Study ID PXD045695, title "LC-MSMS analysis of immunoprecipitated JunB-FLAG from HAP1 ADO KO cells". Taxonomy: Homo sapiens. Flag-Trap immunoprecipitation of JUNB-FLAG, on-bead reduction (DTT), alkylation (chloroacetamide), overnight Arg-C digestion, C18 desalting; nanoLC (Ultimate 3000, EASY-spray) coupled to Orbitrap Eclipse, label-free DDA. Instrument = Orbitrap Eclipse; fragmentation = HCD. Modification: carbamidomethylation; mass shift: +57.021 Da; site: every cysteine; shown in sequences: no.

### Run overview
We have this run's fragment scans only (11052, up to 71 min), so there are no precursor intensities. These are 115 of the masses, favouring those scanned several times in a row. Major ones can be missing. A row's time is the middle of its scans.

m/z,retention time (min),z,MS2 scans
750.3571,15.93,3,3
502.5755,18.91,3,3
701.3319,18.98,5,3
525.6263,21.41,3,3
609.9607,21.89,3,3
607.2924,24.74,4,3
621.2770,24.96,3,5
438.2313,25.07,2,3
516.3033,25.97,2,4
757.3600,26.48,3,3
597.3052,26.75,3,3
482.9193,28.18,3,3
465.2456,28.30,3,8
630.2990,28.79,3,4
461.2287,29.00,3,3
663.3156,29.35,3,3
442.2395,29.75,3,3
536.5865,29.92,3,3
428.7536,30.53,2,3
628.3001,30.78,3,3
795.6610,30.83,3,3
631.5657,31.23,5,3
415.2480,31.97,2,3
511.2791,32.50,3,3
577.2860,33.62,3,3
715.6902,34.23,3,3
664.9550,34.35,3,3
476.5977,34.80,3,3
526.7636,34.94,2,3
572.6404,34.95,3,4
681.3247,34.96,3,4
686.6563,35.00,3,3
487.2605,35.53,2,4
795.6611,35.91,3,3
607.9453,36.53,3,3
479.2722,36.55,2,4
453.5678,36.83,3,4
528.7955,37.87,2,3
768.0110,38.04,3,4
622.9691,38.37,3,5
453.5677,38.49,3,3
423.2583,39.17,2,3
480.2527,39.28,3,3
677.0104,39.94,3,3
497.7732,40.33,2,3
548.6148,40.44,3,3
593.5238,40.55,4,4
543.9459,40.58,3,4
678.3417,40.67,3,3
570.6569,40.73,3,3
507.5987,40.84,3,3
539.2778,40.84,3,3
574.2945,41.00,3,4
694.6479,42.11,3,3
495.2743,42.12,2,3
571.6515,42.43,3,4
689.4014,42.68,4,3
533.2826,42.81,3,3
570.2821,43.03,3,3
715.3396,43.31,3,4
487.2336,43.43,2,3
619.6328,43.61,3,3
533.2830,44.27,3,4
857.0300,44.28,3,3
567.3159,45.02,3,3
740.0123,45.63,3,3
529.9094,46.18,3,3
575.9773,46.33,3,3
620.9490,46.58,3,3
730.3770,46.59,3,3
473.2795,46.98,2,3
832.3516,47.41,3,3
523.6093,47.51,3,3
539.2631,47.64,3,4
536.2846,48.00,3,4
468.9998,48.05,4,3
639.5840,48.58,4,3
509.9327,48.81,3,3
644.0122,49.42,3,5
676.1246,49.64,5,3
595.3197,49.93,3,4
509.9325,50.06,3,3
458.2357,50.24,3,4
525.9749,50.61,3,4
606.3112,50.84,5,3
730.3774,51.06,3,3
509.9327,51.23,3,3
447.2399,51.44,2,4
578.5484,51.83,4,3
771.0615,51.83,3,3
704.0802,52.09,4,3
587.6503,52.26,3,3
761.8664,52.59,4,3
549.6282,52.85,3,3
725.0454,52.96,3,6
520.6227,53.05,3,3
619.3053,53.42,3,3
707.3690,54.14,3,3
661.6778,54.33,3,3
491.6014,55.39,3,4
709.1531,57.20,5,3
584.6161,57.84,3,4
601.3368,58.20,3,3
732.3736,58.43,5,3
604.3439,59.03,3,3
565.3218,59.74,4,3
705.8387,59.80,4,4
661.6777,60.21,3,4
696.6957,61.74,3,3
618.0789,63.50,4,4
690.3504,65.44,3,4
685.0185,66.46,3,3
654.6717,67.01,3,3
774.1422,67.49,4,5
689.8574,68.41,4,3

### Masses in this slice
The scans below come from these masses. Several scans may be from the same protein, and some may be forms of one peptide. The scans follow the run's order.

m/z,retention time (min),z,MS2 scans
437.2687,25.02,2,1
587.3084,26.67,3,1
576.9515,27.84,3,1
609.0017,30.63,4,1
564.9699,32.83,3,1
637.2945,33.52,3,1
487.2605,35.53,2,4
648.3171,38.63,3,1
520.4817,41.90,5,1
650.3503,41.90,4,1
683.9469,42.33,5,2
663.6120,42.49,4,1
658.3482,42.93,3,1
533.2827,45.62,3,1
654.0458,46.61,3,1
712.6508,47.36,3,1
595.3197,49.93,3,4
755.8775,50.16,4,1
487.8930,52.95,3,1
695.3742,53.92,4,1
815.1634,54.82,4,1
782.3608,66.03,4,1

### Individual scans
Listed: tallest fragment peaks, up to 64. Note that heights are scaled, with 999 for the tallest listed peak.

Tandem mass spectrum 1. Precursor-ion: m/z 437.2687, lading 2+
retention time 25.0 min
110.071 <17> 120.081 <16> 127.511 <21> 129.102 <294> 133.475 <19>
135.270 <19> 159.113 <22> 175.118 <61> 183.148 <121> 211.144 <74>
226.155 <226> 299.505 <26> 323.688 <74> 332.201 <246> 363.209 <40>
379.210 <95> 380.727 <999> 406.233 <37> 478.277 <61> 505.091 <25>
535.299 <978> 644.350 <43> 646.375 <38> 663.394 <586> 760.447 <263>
Peak assignments:
ion	m/z
imm(F)	120.081
y1	175.118
a2	183.148
b2	211.144
internal-PK	226.155
y6-NH3(2+)	323.688
y6(2+)	332.201
y3	379.210
y7(2+)	380.727
y4	478.277
y5	535.299
y6	663.394
y7	760.447
Match: LPKGVGFR
How sure: confident
Source protein: Peptidyl-glycine alpha-amidating monooxygenase (PAM, P19021)

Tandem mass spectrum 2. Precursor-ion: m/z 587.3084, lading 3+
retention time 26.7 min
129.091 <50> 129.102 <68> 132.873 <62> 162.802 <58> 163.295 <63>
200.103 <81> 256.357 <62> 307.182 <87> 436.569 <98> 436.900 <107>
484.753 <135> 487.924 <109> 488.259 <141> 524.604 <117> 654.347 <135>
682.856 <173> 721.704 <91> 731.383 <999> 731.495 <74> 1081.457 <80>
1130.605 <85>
Peak assignments:
ion	m/z
internal-AQ	200.103
y6(2+)	307.182
y9(2+)	484.753
y14(3+)	487.924
y14(3+)+i	488.259
y12(2+)	654.347
y13(2+)	682.856
y14(2+)	731.383
Match: VAQPGPLEPEEPRAGGR
How sure: probable
Source protein: DDRGK domain-containing protein 1 (DDRGK1, Q96HY6)

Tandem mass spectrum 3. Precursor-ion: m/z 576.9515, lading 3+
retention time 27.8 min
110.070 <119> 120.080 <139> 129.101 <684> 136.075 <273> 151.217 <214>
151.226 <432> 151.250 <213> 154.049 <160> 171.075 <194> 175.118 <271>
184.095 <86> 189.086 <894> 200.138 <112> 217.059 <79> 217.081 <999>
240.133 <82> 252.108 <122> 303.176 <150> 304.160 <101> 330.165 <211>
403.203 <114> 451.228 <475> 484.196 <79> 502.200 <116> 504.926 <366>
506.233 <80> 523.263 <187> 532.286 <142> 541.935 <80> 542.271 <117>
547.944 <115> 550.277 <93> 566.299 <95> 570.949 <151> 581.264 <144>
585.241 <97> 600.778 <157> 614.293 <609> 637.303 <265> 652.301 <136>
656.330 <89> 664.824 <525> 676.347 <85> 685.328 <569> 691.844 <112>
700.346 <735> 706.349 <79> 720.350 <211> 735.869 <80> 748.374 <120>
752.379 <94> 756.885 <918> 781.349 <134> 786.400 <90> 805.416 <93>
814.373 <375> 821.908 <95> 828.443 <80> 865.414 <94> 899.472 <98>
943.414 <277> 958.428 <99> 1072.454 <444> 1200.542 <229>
Peak assignments:
ion	m/z
imm(F)	120.080
imm(Y)	136.075
y1	175.118
a2	189.086
internal-AK	200.138
b2	217.081
y2	304.160
b3	330.165
y3	451.228
y12(3+)	504.926
prec-H2O(3+)	570.949
y9(2+)	600.778
y4	614.293
y10(2+)	664.824
y5	685.328
y11(2+)	700.346
y12-NH3(2+)	748.374
y12(2+)	756.885
y6	814.373
y7	943.414
y8	1072.454
y9	1200.542
Match: SELAKKEEEAYFER
How sure: confident
Source protein: Pre-mRNA-splicing factor 18 (PRPF18, Q99633)

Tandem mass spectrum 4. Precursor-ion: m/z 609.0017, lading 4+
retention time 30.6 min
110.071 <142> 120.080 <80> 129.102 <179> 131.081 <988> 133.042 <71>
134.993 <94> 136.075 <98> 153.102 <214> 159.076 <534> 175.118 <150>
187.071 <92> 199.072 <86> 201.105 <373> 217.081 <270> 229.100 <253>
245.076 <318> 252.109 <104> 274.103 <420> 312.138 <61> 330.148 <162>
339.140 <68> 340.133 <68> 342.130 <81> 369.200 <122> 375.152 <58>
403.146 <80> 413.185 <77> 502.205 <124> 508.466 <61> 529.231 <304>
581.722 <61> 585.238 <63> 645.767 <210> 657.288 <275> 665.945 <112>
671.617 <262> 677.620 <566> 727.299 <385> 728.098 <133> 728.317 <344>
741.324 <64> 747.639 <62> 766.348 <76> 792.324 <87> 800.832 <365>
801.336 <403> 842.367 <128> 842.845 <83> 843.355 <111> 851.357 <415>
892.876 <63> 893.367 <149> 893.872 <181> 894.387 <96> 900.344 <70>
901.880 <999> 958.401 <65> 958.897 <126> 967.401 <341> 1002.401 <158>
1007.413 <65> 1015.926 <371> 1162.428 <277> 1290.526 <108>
Peak assignments:
ion	m/z
imm(H)	110.071
imm(F)	120.080
a2	131.081
imm(C(cam))	133.042
imm(Y)	136.075
b2	159.076
y1	175.118
internal-AD	187.071
internal-PM-CO	201.105
internal-DE-CO	217.081
internal-PM	229.100
internal-DE	245.076
b3	274.103
internal-PMT-H2O	312.138
internal-PMT	330.148
internal-DEP	342.130
y3	369.200
a4	375.152
b4	403.146
y4	529.231
y9(2+)	581.722
y10(2+)	645.767
y5	657.288
y16(3+)	677.620
y11(2+)	727.299
internal-PMTTFY	741.324
y12-NH3(2+)	792.324
y12(2+)	800.832
y12(2+)+i	801.336
y7	842.367
y13-NH3(2+)	842.845
y13(2+)	851.357
y14-H2O(2+)	892.876
y14-NH3(2+)	893.367
y14-NH3(2+)+i	893.872
y14(2+)	901.880
y15-H2O(2+)	958.401
y15-H2O(2+)+i	958.897
y15(2+)	967.401
y8	1002.401
y16-NH3(2+)	1007.413
y16(2+)	1015.926
y9	1162.428
y10	1290.526
Match: SADEPMTTFYKCCNAQCGHR
How sure: confident
Source protein: DNA-directed RNA polymerase III subunit RPC10 (POLR3K, Q9Y2Y1)

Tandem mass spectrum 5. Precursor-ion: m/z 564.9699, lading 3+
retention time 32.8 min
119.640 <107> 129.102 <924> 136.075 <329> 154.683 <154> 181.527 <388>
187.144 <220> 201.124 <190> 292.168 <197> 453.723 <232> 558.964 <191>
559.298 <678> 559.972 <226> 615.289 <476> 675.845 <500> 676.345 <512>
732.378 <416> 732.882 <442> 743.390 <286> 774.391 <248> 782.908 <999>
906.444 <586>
Peak assignments:
ion	m/z
imm(Y)	136.075
internal-YK	292.168
y6(2+)	453.723
prec-H2O(3+)	558.964
prec-NH3(3+)	559.298
y4	615.289
y10(2+)	675.845
y10(2+)+i	676.345
y11(2+)	732.378
y11(2+)+i	732.882
y5	743.390
y12-NH3(2+)	774.391
y12(2+)	782.908
y6	906.444
Match: KTLTETIYKNYYR
How sure: confident
Source protein: 7SK snRNA methylphosphate capping enzyme (MEPCE, Q7L2J0)

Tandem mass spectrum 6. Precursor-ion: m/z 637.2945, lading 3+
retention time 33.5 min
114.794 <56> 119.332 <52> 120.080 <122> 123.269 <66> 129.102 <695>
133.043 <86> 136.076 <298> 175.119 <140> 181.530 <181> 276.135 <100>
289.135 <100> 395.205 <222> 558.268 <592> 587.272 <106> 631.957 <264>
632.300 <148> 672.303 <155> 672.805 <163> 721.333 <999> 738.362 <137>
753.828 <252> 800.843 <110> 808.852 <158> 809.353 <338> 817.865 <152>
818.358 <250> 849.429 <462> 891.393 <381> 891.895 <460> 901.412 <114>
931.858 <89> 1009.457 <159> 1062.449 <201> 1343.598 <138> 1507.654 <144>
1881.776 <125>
Peak assignments:
ion	m/z
imm(F)	120.080
imm(C(cam))	133.043
imm(Y)	136.076
y1	175.119
internal-FQ	276.135
internal-CK	289.135
y3	395.205
y4	558.268
y10(2+)	672.303
y10(2+)+i	672.805
y5	721.333
b6	738.362
y11(2+)	753.828
y12-NH3(2+)	809.353
y12(2+)	817.865
y6	849.429
y13(2+)	891.393
y13(2+)+i	891.895
b7	901.412
y7	1009.457
y10	1343.598
Match: KFQYGNYCKYYGYR
How sure: confident
Source protein: 7SK snRNA methylphosphate capping enzyme (MEPCE, Q7L2J0)

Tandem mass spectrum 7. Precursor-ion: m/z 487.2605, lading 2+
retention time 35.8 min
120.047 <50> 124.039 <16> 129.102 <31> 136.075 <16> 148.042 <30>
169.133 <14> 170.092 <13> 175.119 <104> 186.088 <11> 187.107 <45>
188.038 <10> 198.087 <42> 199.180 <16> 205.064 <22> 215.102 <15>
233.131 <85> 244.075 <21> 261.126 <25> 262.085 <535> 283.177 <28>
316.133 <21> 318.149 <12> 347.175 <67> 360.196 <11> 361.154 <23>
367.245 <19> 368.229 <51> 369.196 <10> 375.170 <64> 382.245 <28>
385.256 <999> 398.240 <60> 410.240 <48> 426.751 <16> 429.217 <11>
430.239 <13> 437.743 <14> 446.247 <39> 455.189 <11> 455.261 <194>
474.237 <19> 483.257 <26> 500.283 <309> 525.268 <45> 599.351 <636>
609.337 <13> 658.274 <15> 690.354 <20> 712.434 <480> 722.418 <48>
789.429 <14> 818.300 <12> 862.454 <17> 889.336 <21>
Peak assignments:
ion	m/z
y1	175.119
internal-VD-CO	187.107
b3-CH4SO	198.087
internal-GM[Oxidation]	205.064
internal-VD	215.102
internal-M[Oxidation]I-CO	233.131
b3-H2O	244.075
internal-M[Oxidation]I	261.126
b3	262.085
internal-GM[Oxidation]I	318.149
a4	347.175
internal-M[Oxidation]IV	360.196
y3-H2O	367.245
y3-NH3	368.229
b4	375.170
y3	385.256
y7-CH4SO(2+)	398.240
b5-CH4SO	410.240
y7(2+)	430.239
prec-CH4SO(2+)	455.261
b5	474.237
y4-NH3	483.257
y4	500.283
b6-CH4SO	525.268
y5	599.351
y6	712.434
Match: GGM[Oxidation]IVDPLR
How sure: confident
Source protein: Proteasome inhibitor PI31 subunit (PSMF1, Q92530)

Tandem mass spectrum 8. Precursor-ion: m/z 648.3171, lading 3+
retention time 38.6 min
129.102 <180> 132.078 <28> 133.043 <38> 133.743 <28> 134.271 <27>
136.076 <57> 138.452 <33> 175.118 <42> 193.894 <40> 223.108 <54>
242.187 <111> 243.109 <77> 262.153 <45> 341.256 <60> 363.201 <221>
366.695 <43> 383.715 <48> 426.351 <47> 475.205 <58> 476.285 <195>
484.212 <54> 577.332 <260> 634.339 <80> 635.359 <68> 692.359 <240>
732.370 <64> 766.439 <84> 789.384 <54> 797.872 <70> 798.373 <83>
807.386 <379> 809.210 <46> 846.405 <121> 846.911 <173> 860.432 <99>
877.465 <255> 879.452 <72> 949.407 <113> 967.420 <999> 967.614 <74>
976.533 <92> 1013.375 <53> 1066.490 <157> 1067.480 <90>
Peak assignments:
ion	m/z
imm(C(cam))	133.043
imm(Y)	136.076
y1	175.118
b2	242.187
internal-NQ	243.109
y2	262.153
b3	341.256
y3	363.201
b6-NH3(2+)	366.695
y8-H2O(2+)	475.205
y4	476.285
y8(2+)	484.212
y5	577.332
b5	635.359
y6	692.359
b6-NH3	732.370
y7-H2O	789.384
y7	807.386
b7-NH3	860.432
b7	877.465
y8-H2O	949.407
y8	967.420
b8	976.533
y9	1066.490
Match: LKVYMNQVCDDTITSR
How sure: confident
Source protein: Armadillo repeat-containing X-linked protein 3 (ARMCX3, Q9UH62)

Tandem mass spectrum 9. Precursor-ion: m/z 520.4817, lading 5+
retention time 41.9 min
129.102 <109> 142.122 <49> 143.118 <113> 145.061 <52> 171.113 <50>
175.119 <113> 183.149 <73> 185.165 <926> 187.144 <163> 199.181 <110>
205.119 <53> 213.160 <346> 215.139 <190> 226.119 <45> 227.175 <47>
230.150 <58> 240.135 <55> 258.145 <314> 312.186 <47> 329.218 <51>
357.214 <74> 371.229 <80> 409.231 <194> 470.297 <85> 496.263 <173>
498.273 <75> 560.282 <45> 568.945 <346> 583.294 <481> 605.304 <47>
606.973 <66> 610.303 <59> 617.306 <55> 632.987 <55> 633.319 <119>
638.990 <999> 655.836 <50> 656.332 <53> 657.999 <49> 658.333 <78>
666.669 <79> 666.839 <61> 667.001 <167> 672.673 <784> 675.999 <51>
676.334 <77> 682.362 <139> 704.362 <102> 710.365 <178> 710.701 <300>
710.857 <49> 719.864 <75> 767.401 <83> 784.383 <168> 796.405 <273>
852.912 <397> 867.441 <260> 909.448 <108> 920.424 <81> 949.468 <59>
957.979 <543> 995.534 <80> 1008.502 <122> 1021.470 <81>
Peak assignments:
ion	m/z
internal-GI-CO	143.118
internal-SG	145.061
internal-GI	171.113
y1	175.119
a2	185.165
internal-IT-CO	187.144
internal-II-CO	199.181
y3(2+)	205.119
b2	213.160
internal-IT	215.139
internal-II	227.175
internal-EK-CO	230.150
internal-EK-H2O	240.135
internal-EK	258.145
a4	329.218
b4	357.214
internal-SGII	371.229
y3	409.231
b5	470.297
y4	496.263
y9(2+)	498.273
y14(3+)	568.945
y5	583.294
internal-PIHEQ	605.304
y16(3+)	638.990
y11(2+)	655.836
y11(2+)+i	656.332
y17(3+)	672.673
y6	682.362
y18(3+)	710.365
y18(3+)+i	710.701
y12-H2O(2+)	710.857
y12(2+)	719.864
y13(2+)	784.383
y7	796.405
y14(2+)	852.912
y8	867.441
y15(2+)	909.448
y16-NH3(2+)	949.468
y16(2+)	957.979
y9	995.534
y17(2+)	1008.502
Match: IVSGIITPIHEQWEKANVSSPHR
How sure: confident
Source protein: Proteasome inhibitor PI31 subunit (PSMF1, Q92530)

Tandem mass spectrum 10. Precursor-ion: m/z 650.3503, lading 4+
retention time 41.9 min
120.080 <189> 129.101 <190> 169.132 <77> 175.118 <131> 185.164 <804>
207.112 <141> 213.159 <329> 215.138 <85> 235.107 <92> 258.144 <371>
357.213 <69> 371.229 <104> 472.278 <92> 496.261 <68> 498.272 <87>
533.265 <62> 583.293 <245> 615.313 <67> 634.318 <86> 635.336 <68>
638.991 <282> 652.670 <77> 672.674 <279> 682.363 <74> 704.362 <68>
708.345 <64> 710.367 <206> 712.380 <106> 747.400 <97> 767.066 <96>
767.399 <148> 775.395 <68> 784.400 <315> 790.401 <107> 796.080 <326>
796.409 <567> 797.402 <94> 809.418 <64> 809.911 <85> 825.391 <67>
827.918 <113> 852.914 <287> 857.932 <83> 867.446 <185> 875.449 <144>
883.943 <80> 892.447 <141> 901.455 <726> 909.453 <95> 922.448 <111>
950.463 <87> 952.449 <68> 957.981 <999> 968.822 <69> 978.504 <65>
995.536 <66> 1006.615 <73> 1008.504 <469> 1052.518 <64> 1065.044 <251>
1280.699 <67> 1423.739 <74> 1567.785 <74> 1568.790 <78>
The same neutral mass as scan 9, in a different charge state and at about the same time. The peaks in common include scan 9's y9(2+), y14(2+), y15(2+), y16(2+), y16(3+), y17(2+), y17(3+) and y18(3+).
Peak assignments:
ion	m/z
y1	175.118
a2	185.164
b2	213.159
internal-IT	215.138
internal-EK	258.144
b4	357.213
internal-SGII	371.229
y4	496.261
y9(2+)	498.272
y5	583.293
y16(3+)	638.991
y17(3+)	672.674
y6	682.363
y18(3+)	710.367
y20(3+)	767.066
y20(3+)+i	767.399
y21(3+)	796.080
y7	796.409
y14(2+)	852.914
y8	867.446
y15(2+)	909.453
y16(2+)	957.981
y9-NH3	978.504
y9	995.536
y17(2+)	1008.504
y18(2+)	1065.044
Match: IVSGIITPIHEQWEKANVSSPHR
How sure: confident
Source protein: Proteasome inhibitor PI31 subunit (PSMF1, Q92530)

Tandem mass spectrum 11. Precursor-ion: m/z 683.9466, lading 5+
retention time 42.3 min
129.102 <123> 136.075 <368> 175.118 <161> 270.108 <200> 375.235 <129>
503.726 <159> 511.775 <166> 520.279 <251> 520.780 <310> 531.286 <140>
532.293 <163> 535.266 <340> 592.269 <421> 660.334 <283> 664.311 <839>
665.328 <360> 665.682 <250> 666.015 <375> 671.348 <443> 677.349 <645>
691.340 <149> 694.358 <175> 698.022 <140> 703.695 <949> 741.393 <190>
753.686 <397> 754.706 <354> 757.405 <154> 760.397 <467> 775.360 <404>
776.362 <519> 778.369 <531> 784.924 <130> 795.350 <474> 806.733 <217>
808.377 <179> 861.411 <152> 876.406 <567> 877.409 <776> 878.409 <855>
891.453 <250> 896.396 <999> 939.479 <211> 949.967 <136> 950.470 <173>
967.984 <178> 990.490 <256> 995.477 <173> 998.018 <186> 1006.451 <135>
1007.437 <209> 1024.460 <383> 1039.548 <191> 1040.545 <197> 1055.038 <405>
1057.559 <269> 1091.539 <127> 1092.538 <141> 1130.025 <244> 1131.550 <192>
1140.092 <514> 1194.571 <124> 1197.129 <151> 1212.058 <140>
Peak assignments:
ion	m/z
y1	175.118
y3	375.235
y8-H2O(2+)	503.726
y4	535.266
y5	664.311
b18(3+)	665.682
b18(3+)+i	666.015
b19(3+)	703.695
b20(3+)	741.393
b21(3+)	760.397
b14(2+)	784.924
y6	795.350
y7	896.396
b18(2+)	998.018
y8-H2O	1006.451
y8-NH3	1007.437
y8	1024.460
b19(2+)	1055.038
b21(2+)	1140.092
y10	1194.571
Match: STNKENPSKALIERPSQNNIGIQTMECSLR
How sure: probable
Source protein: TP53-binding protein 1 (TP53BP1, Q12888)
Probable co-eluting peptide: LGIEKTDPTTLTDEEINR (3+), giving y4 531.286, y5 660.334, b7 757.405, y6 775.360, y7 876.406

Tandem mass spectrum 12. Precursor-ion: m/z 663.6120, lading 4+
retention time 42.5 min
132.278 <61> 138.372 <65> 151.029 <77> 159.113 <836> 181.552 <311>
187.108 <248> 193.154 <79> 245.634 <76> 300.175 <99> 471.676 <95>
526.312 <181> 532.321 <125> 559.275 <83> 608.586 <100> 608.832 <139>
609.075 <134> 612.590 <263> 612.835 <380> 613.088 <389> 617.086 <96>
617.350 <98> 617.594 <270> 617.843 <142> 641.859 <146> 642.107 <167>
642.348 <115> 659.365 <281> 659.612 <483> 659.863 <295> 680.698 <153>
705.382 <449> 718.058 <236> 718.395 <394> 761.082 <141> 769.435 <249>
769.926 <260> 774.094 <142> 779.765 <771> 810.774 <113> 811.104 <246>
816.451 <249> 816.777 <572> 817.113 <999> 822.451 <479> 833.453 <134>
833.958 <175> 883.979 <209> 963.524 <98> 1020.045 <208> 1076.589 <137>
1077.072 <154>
Peak assignments:
ion	m/z
a2	159.113
b2	187.108
y8(2+)	526.312
y4	532.321
b12-H2O(2+)	612.835
y21(4+)	617.086
y22(4+)	641.859
y22(4+)+i	642.107
y16(3+)	642.348
prec-NH3(4+)	659.365
prec-NH3(4+)+i	659.612
prec-NH3(4+)+2i	659.863
y11(2+)	705.382
y18(3+)	718.058
y18(3+)+i	718.395
y12(2+)	769.435
y20(3+)	779.765
y21(3+)	822.451
y13(2+)	833.453
y13(2+)+i	833.958
y14(2+)	883.979
y17(2+)	1020.045
y18(2+)	1076.589
Match: SVQGKLNSATQKQTESYLRPLFR
How sure: confident
Source protein: Pre-mRNA-splicing factor 18 (PRPF18, Q99633)

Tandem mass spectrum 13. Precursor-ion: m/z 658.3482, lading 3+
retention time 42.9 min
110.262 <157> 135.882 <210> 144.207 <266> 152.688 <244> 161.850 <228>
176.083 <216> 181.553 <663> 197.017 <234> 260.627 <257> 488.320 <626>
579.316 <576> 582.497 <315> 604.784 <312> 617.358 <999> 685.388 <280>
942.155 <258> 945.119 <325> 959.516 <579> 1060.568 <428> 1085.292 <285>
Peak assignments:
ion	m/z
y4	488.320
y10(2+)	579.316
y5	617.358
y8	959.516
y9	1060.568
Match: QQGKSLSSPTDNLELSLR
How sure: probable
Source protein: ARF GTPase-activating protein GIT1 (GIT1, Q9Y2X7)

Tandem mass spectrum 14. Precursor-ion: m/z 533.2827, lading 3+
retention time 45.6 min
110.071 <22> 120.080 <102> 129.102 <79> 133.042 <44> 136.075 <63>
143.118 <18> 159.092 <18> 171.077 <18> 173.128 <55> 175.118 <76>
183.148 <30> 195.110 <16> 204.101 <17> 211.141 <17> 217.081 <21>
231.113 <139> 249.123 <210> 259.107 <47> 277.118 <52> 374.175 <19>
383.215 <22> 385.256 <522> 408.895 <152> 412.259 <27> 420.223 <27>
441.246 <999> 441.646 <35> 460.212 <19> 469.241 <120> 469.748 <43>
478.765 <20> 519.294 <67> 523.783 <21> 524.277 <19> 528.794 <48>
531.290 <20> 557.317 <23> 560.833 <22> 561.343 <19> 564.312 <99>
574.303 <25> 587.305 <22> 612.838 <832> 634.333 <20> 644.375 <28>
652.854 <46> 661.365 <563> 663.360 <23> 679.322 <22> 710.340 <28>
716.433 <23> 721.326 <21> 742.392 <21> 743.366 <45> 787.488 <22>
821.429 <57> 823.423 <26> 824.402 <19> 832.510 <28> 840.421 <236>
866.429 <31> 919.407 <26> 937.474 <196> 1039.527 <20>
Peak assignments:
ion	m/z
imm(F)	120.080
y1	175.118
a2	249.123
b2-H2O	259.107
b2	277.118
b3	374.175
y3	385.256
y11(3+)	408.895
y12(3+)	441.246
y9(2+)	528.794
y10(2+)	564.312
y11(2+)	612.838
y12-NH3(2+)	652.854
y12(2+)	661.365
Match: EFPPATAREVDPLR
How sure: probable
Source protein: Proteasome inhibitor PI31 subunit (PSMF1, Q92530)

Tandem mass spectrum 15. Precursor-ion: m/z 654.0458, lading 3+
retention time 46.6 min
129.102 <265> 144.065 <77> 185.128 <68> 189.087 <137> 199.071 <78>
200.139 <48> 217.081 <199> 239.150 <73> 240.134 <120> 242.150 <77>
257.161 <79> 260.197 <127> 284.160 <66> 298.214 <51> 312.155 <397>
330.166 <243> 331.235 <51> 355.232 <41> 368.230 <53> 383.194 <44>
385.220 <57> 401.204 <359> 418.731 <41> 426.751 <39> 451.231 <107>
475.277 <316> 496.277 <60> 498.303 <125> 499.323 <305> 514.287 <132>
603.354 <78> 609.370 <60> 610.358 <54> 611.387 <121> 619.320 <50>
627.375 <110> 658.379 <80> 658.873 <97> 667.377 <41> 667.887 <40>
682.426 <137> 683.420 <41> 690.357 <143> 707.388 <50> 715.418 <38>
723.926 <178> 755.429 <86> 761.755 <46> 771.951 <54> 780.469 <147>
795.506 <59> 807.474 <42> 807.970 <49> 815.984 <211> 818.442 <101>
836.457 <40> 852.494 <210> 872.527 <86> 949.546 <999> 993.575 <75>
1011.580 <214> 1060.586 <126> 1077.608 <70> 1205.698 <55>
Peak assignments:
ion	m/z
internal-LA	185.128
a2	189.087
b2-H2O	199.071
internal-AK	200.139
b2	217.081
internal-PAA	240.134
internal-LQ	242.150
internal-QK	257.161
y2	260.197
internal-LAL	298.214
b3-H2O	312.155
b3	330.166
y3	331.235
internal-LLQ	355.232
internal-PAAK	368.230
b4-H2O	383.194
internal-QKQ	385.220
b4	401.204
y8(2+)	426.751
internal-QPPQ	451.231
y9(2+)	475.277
b5-H2O	496.277
internal-LQKQ	498.303
y5	499.323
b5	514.287
b11(2+)	603.354
y6-NH3	610.358
internal-PPQQPA	619.320
b6	627.375
b12(2+)	667.377
y13-NH3(2+)	715.418
y13(2+)	723.926
b7	755.429
y14-NH3(2+)	771.951
y14(2+)	780.469
y15-NH3(2+)	807.474
y15-NH3(2+)+i	807.970
y15(2+)	815.984
y8	852.494
y16(2+)	872.527
y9	949.546
b9-H2O	993.575
b9	1011.580
y10-NH3	1060.586
y10	1077.608
b11	1205.698
Match: DTLALLQKQPPQQPAAKI
How sure: confident
Source protein: Coiled-coil domain-containing protein 86 (CCDC86, Q9H6F5)

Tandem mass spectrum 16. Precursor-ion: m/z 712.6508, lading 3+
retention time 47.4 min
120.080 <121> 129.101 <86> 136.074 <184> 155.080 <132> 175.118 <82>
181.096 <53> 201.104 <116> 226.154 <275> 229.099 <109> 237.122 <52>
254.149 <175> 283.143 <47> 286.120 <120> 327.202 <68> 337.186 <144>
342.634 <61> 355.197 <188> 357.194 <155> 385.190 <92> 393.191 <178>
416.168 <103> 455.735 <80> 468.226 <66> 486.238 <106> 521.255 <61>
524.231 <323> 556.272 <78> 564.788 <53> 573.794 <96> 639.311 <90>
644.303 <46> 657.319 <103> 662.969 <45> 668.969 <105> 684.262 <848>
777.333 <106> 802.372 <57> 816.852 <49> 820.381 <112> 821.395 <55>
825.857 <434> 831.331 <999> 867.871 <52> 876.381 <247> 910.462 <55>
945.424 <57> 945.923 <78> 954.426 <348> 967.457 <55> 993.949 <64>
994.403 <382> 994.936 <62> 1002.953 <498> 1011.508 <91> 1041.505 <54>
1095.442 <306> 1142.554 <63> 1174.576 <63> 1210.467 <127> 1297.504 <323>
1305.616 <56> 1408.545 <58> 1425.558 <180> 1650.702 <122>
Peak assignments:
ion	m/z
imm(F)	120.080
imm(Y)	136.074
internal-PG	155.080
y1	175.118
a2	201.104
internal-PK	226.154
b2	229.099
internal-PGV	254.149
b3	286.120
internal-TPK	327.202
y5(2+)	342.634
internal-PGVT	355.197
a4	357.194
b4	385.190
y3	393.191
y6(2+)	416.168
b5-H2O	468.226
b5	486.238
b10(2+)	521.255
y4	524.231
internal-PKQSD	556.272
b12-H2O(2+)	644.303
internal-PKQSDT	657.319
y17(3+)	668.969
y5	684.262
y12(2+)	777.333
y13-H2O(2+)	816.852
y13(2+)	825.857
y6	831.331
y14-NH3(2+)	867.871
y14(2+)	876.381
y16-H2O(2+)	945.424
y16-H2O(2+)+i	945.923
y16(2+)	954.426
y17-H2O(2+)	993.949
y7	994.403
y17(2+)	1002.953
b10	1041.505
y8	1095.442
b11	1142.554
y9	1210.467
y10	1297.504
b12	1305.616
y11-NH3	1408.545
y11	1425.558
y13	1650.702
Match: MPGVTPKQSDTYFCMSMR
How sure: confident
Source protein: Peptidyl-glycine alpha-amidating monooxygenase (PAM, P19021)

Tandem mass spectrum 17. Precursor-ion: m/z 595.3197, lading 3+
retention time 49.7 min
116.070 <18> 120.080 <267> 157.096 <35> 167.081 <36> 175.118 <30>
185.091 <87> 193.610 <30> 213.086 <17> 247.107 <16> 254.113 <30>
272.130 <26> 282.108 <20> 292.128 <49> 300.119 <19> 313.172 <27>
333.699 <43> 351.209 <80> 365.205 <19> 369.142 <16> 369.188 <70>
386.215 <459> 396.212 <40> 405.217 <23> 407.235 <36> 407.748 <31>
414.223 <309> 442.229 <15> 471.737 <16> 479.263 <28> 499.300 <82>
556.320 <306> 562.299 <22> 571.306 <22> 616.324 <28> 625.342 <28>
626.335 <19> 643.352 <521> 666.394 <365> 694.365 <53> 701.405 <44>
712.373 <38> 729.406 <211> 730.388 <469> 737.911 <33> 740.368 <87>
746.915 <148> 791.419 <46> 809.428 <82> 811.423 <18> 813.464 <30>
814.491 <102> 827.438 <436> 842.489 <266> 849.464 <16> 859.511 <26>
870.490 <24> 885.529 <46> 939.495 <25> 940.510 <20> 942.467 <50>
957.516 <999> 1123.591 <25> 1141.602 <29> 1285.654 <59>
Peak assignments:
ion	m/z
imm(F)	120.080
internal-PS-CO	157.096
internal-PS-H2O	167.081
y1	175.118
internal-PS	185.091
y3(2+)	193.610
internal-DP	213.086
internal-DPS-H2O	282.108
b3	292.128
internal-DPS	300.119
y6-H2O(2+)	313.172
b7(2+)	365.205
y3-NH3	369.188
y3	386.215
y8-H2O(2+)	405.217
y8(2+)	414.223
internal-PSSGL	442.229
y9(2+)	471.737
b9(2+)	479.263
y4	499.300
y5	556.320
b11-H2O(2+)	562.299
b11(2+)	571.306
b6	616.324
y6-H2O	625.342
y6	643.352
internal-PRALID	666.394
b7-NH3	712.373
b7	729.406
y7	730.388
y14-H2O(2+)	737.911
y14(2+)	746.915
y8-H2O	809.428
a8	814.491
y8	827.438
b8	842.489
y9	942.467
b9	957.516
b11-H2O	1123.591
b11	1141.602
b13	1285.654
Match: SGFPRALIDPSSGLPNR
How sure: confident
Source protein: Proteasome inhibitor PI31 subunit (PSMF1, Q92530)

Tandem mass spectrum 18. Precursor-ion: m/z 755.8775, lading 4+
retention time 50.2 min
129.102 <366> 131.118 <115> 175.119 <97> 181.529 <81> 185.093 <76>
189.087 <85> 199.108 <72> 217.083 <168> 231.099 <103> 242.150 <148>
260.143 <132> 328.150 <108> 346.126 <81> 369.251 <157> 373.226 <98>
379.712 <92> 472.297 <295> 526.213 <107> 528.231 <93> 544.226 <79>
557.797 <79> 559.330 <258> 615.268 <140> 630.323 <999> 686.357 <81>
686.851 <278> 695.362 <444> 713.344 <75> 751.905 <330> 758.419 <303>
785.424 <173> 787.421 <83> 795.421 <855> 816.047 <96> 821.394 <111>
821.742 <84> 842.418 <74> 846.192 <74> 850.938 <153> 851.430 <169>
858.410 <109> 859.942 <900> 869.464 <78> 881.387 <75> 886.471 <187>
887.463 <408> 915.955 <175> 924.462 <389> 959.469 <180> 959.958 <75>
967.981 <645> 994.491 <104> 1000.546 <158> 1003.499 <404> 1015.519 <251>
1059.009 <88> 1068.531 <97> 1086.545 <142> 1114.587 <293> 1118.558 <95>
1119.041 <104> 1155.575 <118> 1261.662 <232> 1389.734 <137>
Peak assignments:
ion	m/z
y1	175.119
internal-SP	185.093
internal-SE-CO	189.087
internal-SE	217.083
internal-ET	231.099
internal-LQ	242.150
b2	260.143
internal-PET	328.150
internal-SEE	346.126
b3	373.226
y7(2+)	379.712
b4	472.297
internal-PETEA	528.231
y10(2+)	557.797
b5	559.330
internal-PETEAS	615.268
y6	630.323
y12-H2O(2+)	686.357
y12-NH3(2+)	686.851
y12(2+)	695.362
y13(2+)	751.905
y7	758.419
b7	785.424
y14(2+)	795.421
y22(3+)	821.394
y15-H2O(2+)	850.938
y15-NH3(2+)	851.430
y15(2+)	859.942
b8	886.471
y8	887.463
y16-NH3(2+)	915.955
y16(2+)	924.462
y17-NH3(2+)	959.469
y17(2+)	967.981
y18-H2O(2+)	994.491
y9	1000.546
y18(2+)	1003.499
b9	1015.519
b19-NH3(2+)	1059.009
b10-H2O	1068.531
b10	1086.545
y10	1114.587
b11-H2O	1155.575
y11	1261.662
Match: MKLVSPETEASEESLQFNLEKPATGER
How sure: confident
Source protein: TP53-binding protein 1 (TP53BP1, Q12888)

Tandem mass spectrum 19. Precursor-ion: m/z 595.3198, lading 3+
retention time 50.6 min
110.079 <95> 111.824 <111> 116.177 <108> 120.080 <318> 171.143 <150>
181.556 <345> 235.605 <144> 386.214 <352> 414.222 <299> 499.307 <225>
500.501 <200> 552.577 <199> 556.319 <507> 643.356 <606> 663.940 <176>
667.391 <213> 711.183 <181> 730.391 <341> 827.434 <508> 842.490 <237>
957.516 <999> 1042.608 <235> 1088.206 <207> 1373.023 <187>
The same precursor as scan 17. Shared peaks include scan 17's b9, y3, y4, y5, y6, y7, y8 and y8(2+).
Peak assignments:
ion	m/z
imm(F)	120.080
y3	386.214
y8(2+)	414.222
y4	499.307
y5	556.319
y6	643.356
y7	730.391
y8	827.434
b8	842.490
b9	957.516
Match: SGFPRALIDPSSGLPNR
How sure: probable
Source protein: Proteasome inhibitor PI31 subunit (PSMF1, Q92530)

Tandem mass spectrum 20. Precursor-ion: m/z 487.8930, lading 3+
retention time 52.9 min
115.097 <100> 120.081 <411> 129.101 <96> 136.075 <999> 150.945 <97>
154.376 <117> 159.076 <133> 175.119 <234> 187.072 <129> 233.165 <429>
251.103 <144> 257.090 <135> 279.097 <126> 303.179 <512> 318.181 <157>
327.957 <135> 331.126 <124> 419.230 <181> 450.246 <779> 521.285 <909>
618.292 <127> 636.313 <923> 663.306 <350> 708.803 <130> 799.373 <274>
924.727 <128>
Peak assignments:
ion	m/z
imm(F)	120.081
imm(Y)	136.075
internal-GE-CO	159.076
y1	175.119
internal-GE	187.072
a2	233.165
internal-DY-CO	251.103
internal-DY	279.097
y2	303.179
b3	318.181
y3	450.246
y4	521.285
y5-H2O	618.292
y5	636.313
b6	663.306
y6	799.373
Match: LFGETDYDAFQR
How sure: confident
Source protein: Pre-mRNA-splicing factor 18 (PRPF18, Q99633)

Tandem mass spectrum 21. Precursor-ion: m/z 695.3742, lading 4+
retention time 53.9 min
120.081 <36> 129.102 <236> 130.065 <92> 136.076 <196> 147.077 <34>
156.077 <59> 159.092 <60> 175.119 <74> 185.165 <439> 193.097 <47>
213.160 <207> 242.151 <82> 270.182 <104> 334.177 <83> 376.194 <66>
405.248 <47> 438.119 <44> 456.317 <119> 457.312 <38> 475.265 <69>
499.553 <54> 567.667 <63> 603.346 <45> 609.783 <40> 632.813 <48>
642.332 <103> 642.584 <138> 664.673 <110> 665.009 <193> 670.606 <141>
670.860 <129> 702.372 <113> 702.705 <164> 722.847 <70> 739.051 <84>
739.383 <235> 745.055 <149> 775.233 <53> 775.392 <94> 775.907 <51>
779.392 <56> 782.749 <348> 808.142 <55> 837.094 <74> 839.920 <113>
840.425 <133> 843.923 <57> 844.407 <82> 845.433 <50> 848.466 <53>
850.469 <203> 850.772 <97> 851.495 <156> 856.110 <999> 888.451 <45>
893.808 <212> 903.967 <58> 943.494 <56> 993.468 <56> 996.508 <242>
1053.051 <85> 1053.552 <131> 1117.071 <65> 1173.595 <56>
Peak assignments:
ion	m/z
imm(F)	120.081
imm(Y)	136.076
y1	175.119
a2	185.165
b2	213.160
internal-IQ	242.151
b3	270.182
internal-LGY	334.177
y23(4+)	642.332
y23(4+)+i	642.584
y18(3+)	664.673
y18(3+)+i	665.009
y24(4+)	670.606
b13-NH3(2+)	670.860
y19(3+)	702.372
y19(3+)+i	702.705
y20(3+)	745.055
y14(2+)	775.392
y21(3+)	782.749
y15(2+)	839.920
y15(2+)+i	840.425
y23(3+)	856.110
y24(3+)	893.808
y16(2+)	903.967
y18(2+)	996.508
y19(2+)	1053.051
y19(2+)+i	1053.552
y20(2+)	1117.071
Match: VLGYIQLGQKEGAKLLCGGERFGER
How sure: probable
Source protein: Aldehyde dehydrogenase X, mitochondrial (ALDH1B1, P30837)

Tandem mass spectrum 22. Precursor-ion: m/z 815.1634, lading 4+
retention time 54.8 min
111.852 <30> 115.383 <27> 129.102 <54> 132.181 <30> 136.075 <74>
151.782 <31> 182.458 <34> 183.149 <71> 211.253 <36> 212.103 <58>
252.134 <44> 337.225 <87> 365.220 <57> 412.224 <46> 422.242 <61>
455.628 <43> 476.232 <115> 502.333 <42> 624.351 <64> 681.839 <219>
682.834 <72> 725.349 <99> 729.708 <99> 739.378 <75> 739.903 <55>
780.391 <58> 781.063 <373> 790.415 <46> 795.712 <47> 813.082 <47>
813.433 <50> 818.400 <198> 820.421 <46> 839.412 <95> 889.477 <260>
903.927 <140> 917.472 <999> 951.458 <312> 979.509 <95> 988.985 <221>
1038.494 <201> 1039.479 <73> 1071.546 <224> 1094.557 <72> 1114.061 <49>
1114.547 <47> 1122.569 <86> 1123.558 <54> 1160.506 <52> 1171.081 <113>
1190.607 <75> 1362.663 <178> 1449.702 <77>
Peak assignments:
ion	m/z
internal-PN	212.103
internal-PGP	252.134
internal-PGPL	365.220
internal-ISPN	412.224
internal-PGPLG	422.242
y8(2+)	476.232
y5	624.351
y12(2+)	681.839
y13(2+)	725.349
y20(3+)	729.708
y6	739.378
y22(3+)	781.063
b8	818.400
y15(2+)	839.412
a9	889.477
y16(2+)	903.927
b9	917.472
y8	951.458
y18(2+)	988.985
y9	1038.494
b11	1071.546
y21-NH3(2+)	1114.061
y21(2+)	1122.569
y22(2+)	1171.081
y12	1362.663
y13	1449.702
Match: TTGTRETAVPGPLGIEDISPNLSPDDKSFSR
How sure: probable
Source protein: TP53-binding protein 1 (TP53BP1, Q12888)

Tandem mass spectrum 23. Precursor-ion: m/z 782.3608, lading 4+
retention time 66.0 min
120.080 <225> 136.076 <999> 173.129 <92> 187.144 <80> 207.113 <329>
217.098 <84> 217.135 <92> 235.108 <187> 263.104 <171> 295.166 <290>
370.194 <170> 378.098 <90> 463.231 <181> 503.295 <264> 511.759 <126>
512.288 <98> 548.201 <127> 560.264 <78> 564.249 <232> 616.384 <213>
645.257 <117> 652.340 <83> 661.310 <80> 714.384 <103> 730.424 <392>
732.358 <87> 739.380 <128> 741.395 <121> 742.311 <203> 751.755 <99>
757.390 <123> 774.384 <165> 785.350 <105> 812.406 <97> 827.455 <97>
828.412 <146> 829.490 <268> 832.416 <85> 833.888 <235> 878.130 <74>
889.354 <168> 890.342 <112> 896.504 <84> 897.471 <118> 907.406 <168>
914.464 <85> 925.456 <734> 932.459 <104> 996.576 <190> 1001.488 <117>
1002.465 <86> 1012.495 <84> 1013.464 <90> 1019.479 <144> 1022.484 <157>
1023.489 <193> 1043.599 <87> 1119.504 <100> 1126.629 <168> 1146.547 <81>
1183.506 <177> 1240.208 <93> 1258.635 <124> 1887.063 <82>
Peak assignments:
ion	m/z
imm(F)	120.080
imm(Y)	136.076
a2	235.108
b2	263.104
y2	295.166
internal-DDM[Oxidation]	378.098
internal-PDHL	463.231
internal-PFGPI	512.288
internal-PGYDD	548.201
b5	564.249
internal-PPGYDD	645.257
b6	661.310
b7	774.384
b18-NH3(2+)	907.406
b9	932.459
b10-H2O	1001.488
b20-NH3(2+)	1012.495
b10	1019.479
y10-CH4SO	1119.504
b23(2+)	1146.547
y10	1183.506
Match: FDPFGPIGTSPPGPNPDHLPPPGYDDM[Oxidation]YL
How sure: probable
Source protein: Proteasome inhibitor PI31 subunit (PSMF1, Q92530)

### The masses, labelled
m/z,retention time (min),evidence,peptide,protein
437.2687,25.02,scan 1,LPKGVGFR,PAM
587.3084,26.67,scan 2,VAQPGPLEPEEPRAGGR,DDRGK1
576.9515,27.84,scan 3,SELAKKEEEAYFER,PRPF18
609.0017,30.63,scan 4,SADEPMTTFYKCCNAQCGHR,POLR3K
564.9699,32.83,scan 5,KTLTETIYKNYYR,MEPCE
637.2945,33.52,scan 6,KFQYGNYCKYYGYR,MEPCE
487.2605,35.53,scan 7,GGM[Oxidation]IVDPLR,PSMF1
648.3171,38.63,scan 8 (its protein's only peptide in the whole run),LKVYMNQVCDDTITSR,ARMCX3 (rests on one peptide)
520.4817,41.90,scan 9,IVSGIITPIHEQWEKANVSSPHR,PSMF1
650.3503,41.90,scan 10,IVSGIITPIHEQWEKANVSSPHR,PSMF1
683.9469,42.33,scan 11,STNKENPSKALIERPSQNNIGIQTMECSLR,TP53BP1
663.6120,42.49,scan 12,SVQGKLNSATQKQTESYLRPLFR,PRPF18
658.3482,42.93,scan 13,QQGKSLSSPTDNLELSLR,GIT1
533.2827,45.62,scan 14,EFPPATAREVDPLR,PSMF1
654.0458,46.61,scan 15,DTLALLQKQPPQQPAAKI,CCDC86
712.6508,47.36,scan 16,MPGVTPKQSDTYFCMSMR,PAM
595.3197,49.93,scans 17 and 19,SGFPRALIDPSSGLPNR,PSMF1
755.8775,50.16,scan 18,MKLVSPETEASEESLQFNLEKPATGER,TP53BP1
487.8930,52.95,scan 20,LFGETDYDAFQR,PRPF18
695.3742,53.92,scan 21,VLGYIQLGQKEGAKLLCGGERFGER,ALDH1B1
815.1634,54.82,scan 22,TTGTRETAVPGPLGIEDISPNLSPDDKSFSR,TP53BP1
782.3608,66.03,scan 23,FDPFGPIGTSPPGPNPDHLPPPGYDDM[Oxidation]YL,PSMF1

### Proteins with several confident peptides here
- Scans 1 and 16: 2 peptides of Peptidyl-glycine alpha-amidating monooxygenase (PAM, P19021). These scans cover residues 63-80 and 145-152 of its 973 residues.
- Scans 3, 12 and 20: 3 peptides of Pre-mRNA-splicing factor 18 (PRPF18, Q99633). These scans cover residues 31-44, 97-108 and 213-235 of its 342 residues.
- Scans 5 and 6: 2 peptides of 7SK snRNA methylphosphate capping enzyme (MEPCE, Q7L2J0). These scans cover residues 412-425 and 627-639 of its 689 residues.
- Scans 7, 9, 10, 14, 17, 19 and 23: 5 peptides of Proteasome inhibitor PI31 subunit (PSMF1, Q92530). These scans cover residues 134-170, 206-231 and 243-271 of its 271 residues.
- Scans 11, 18 and 22: 3 peptides of TP53-binding protein 1 (TP53BP1, Q12888). These scans cover residues 989-1015, 1133-1162 and 1408-1438 of its 1972 residues.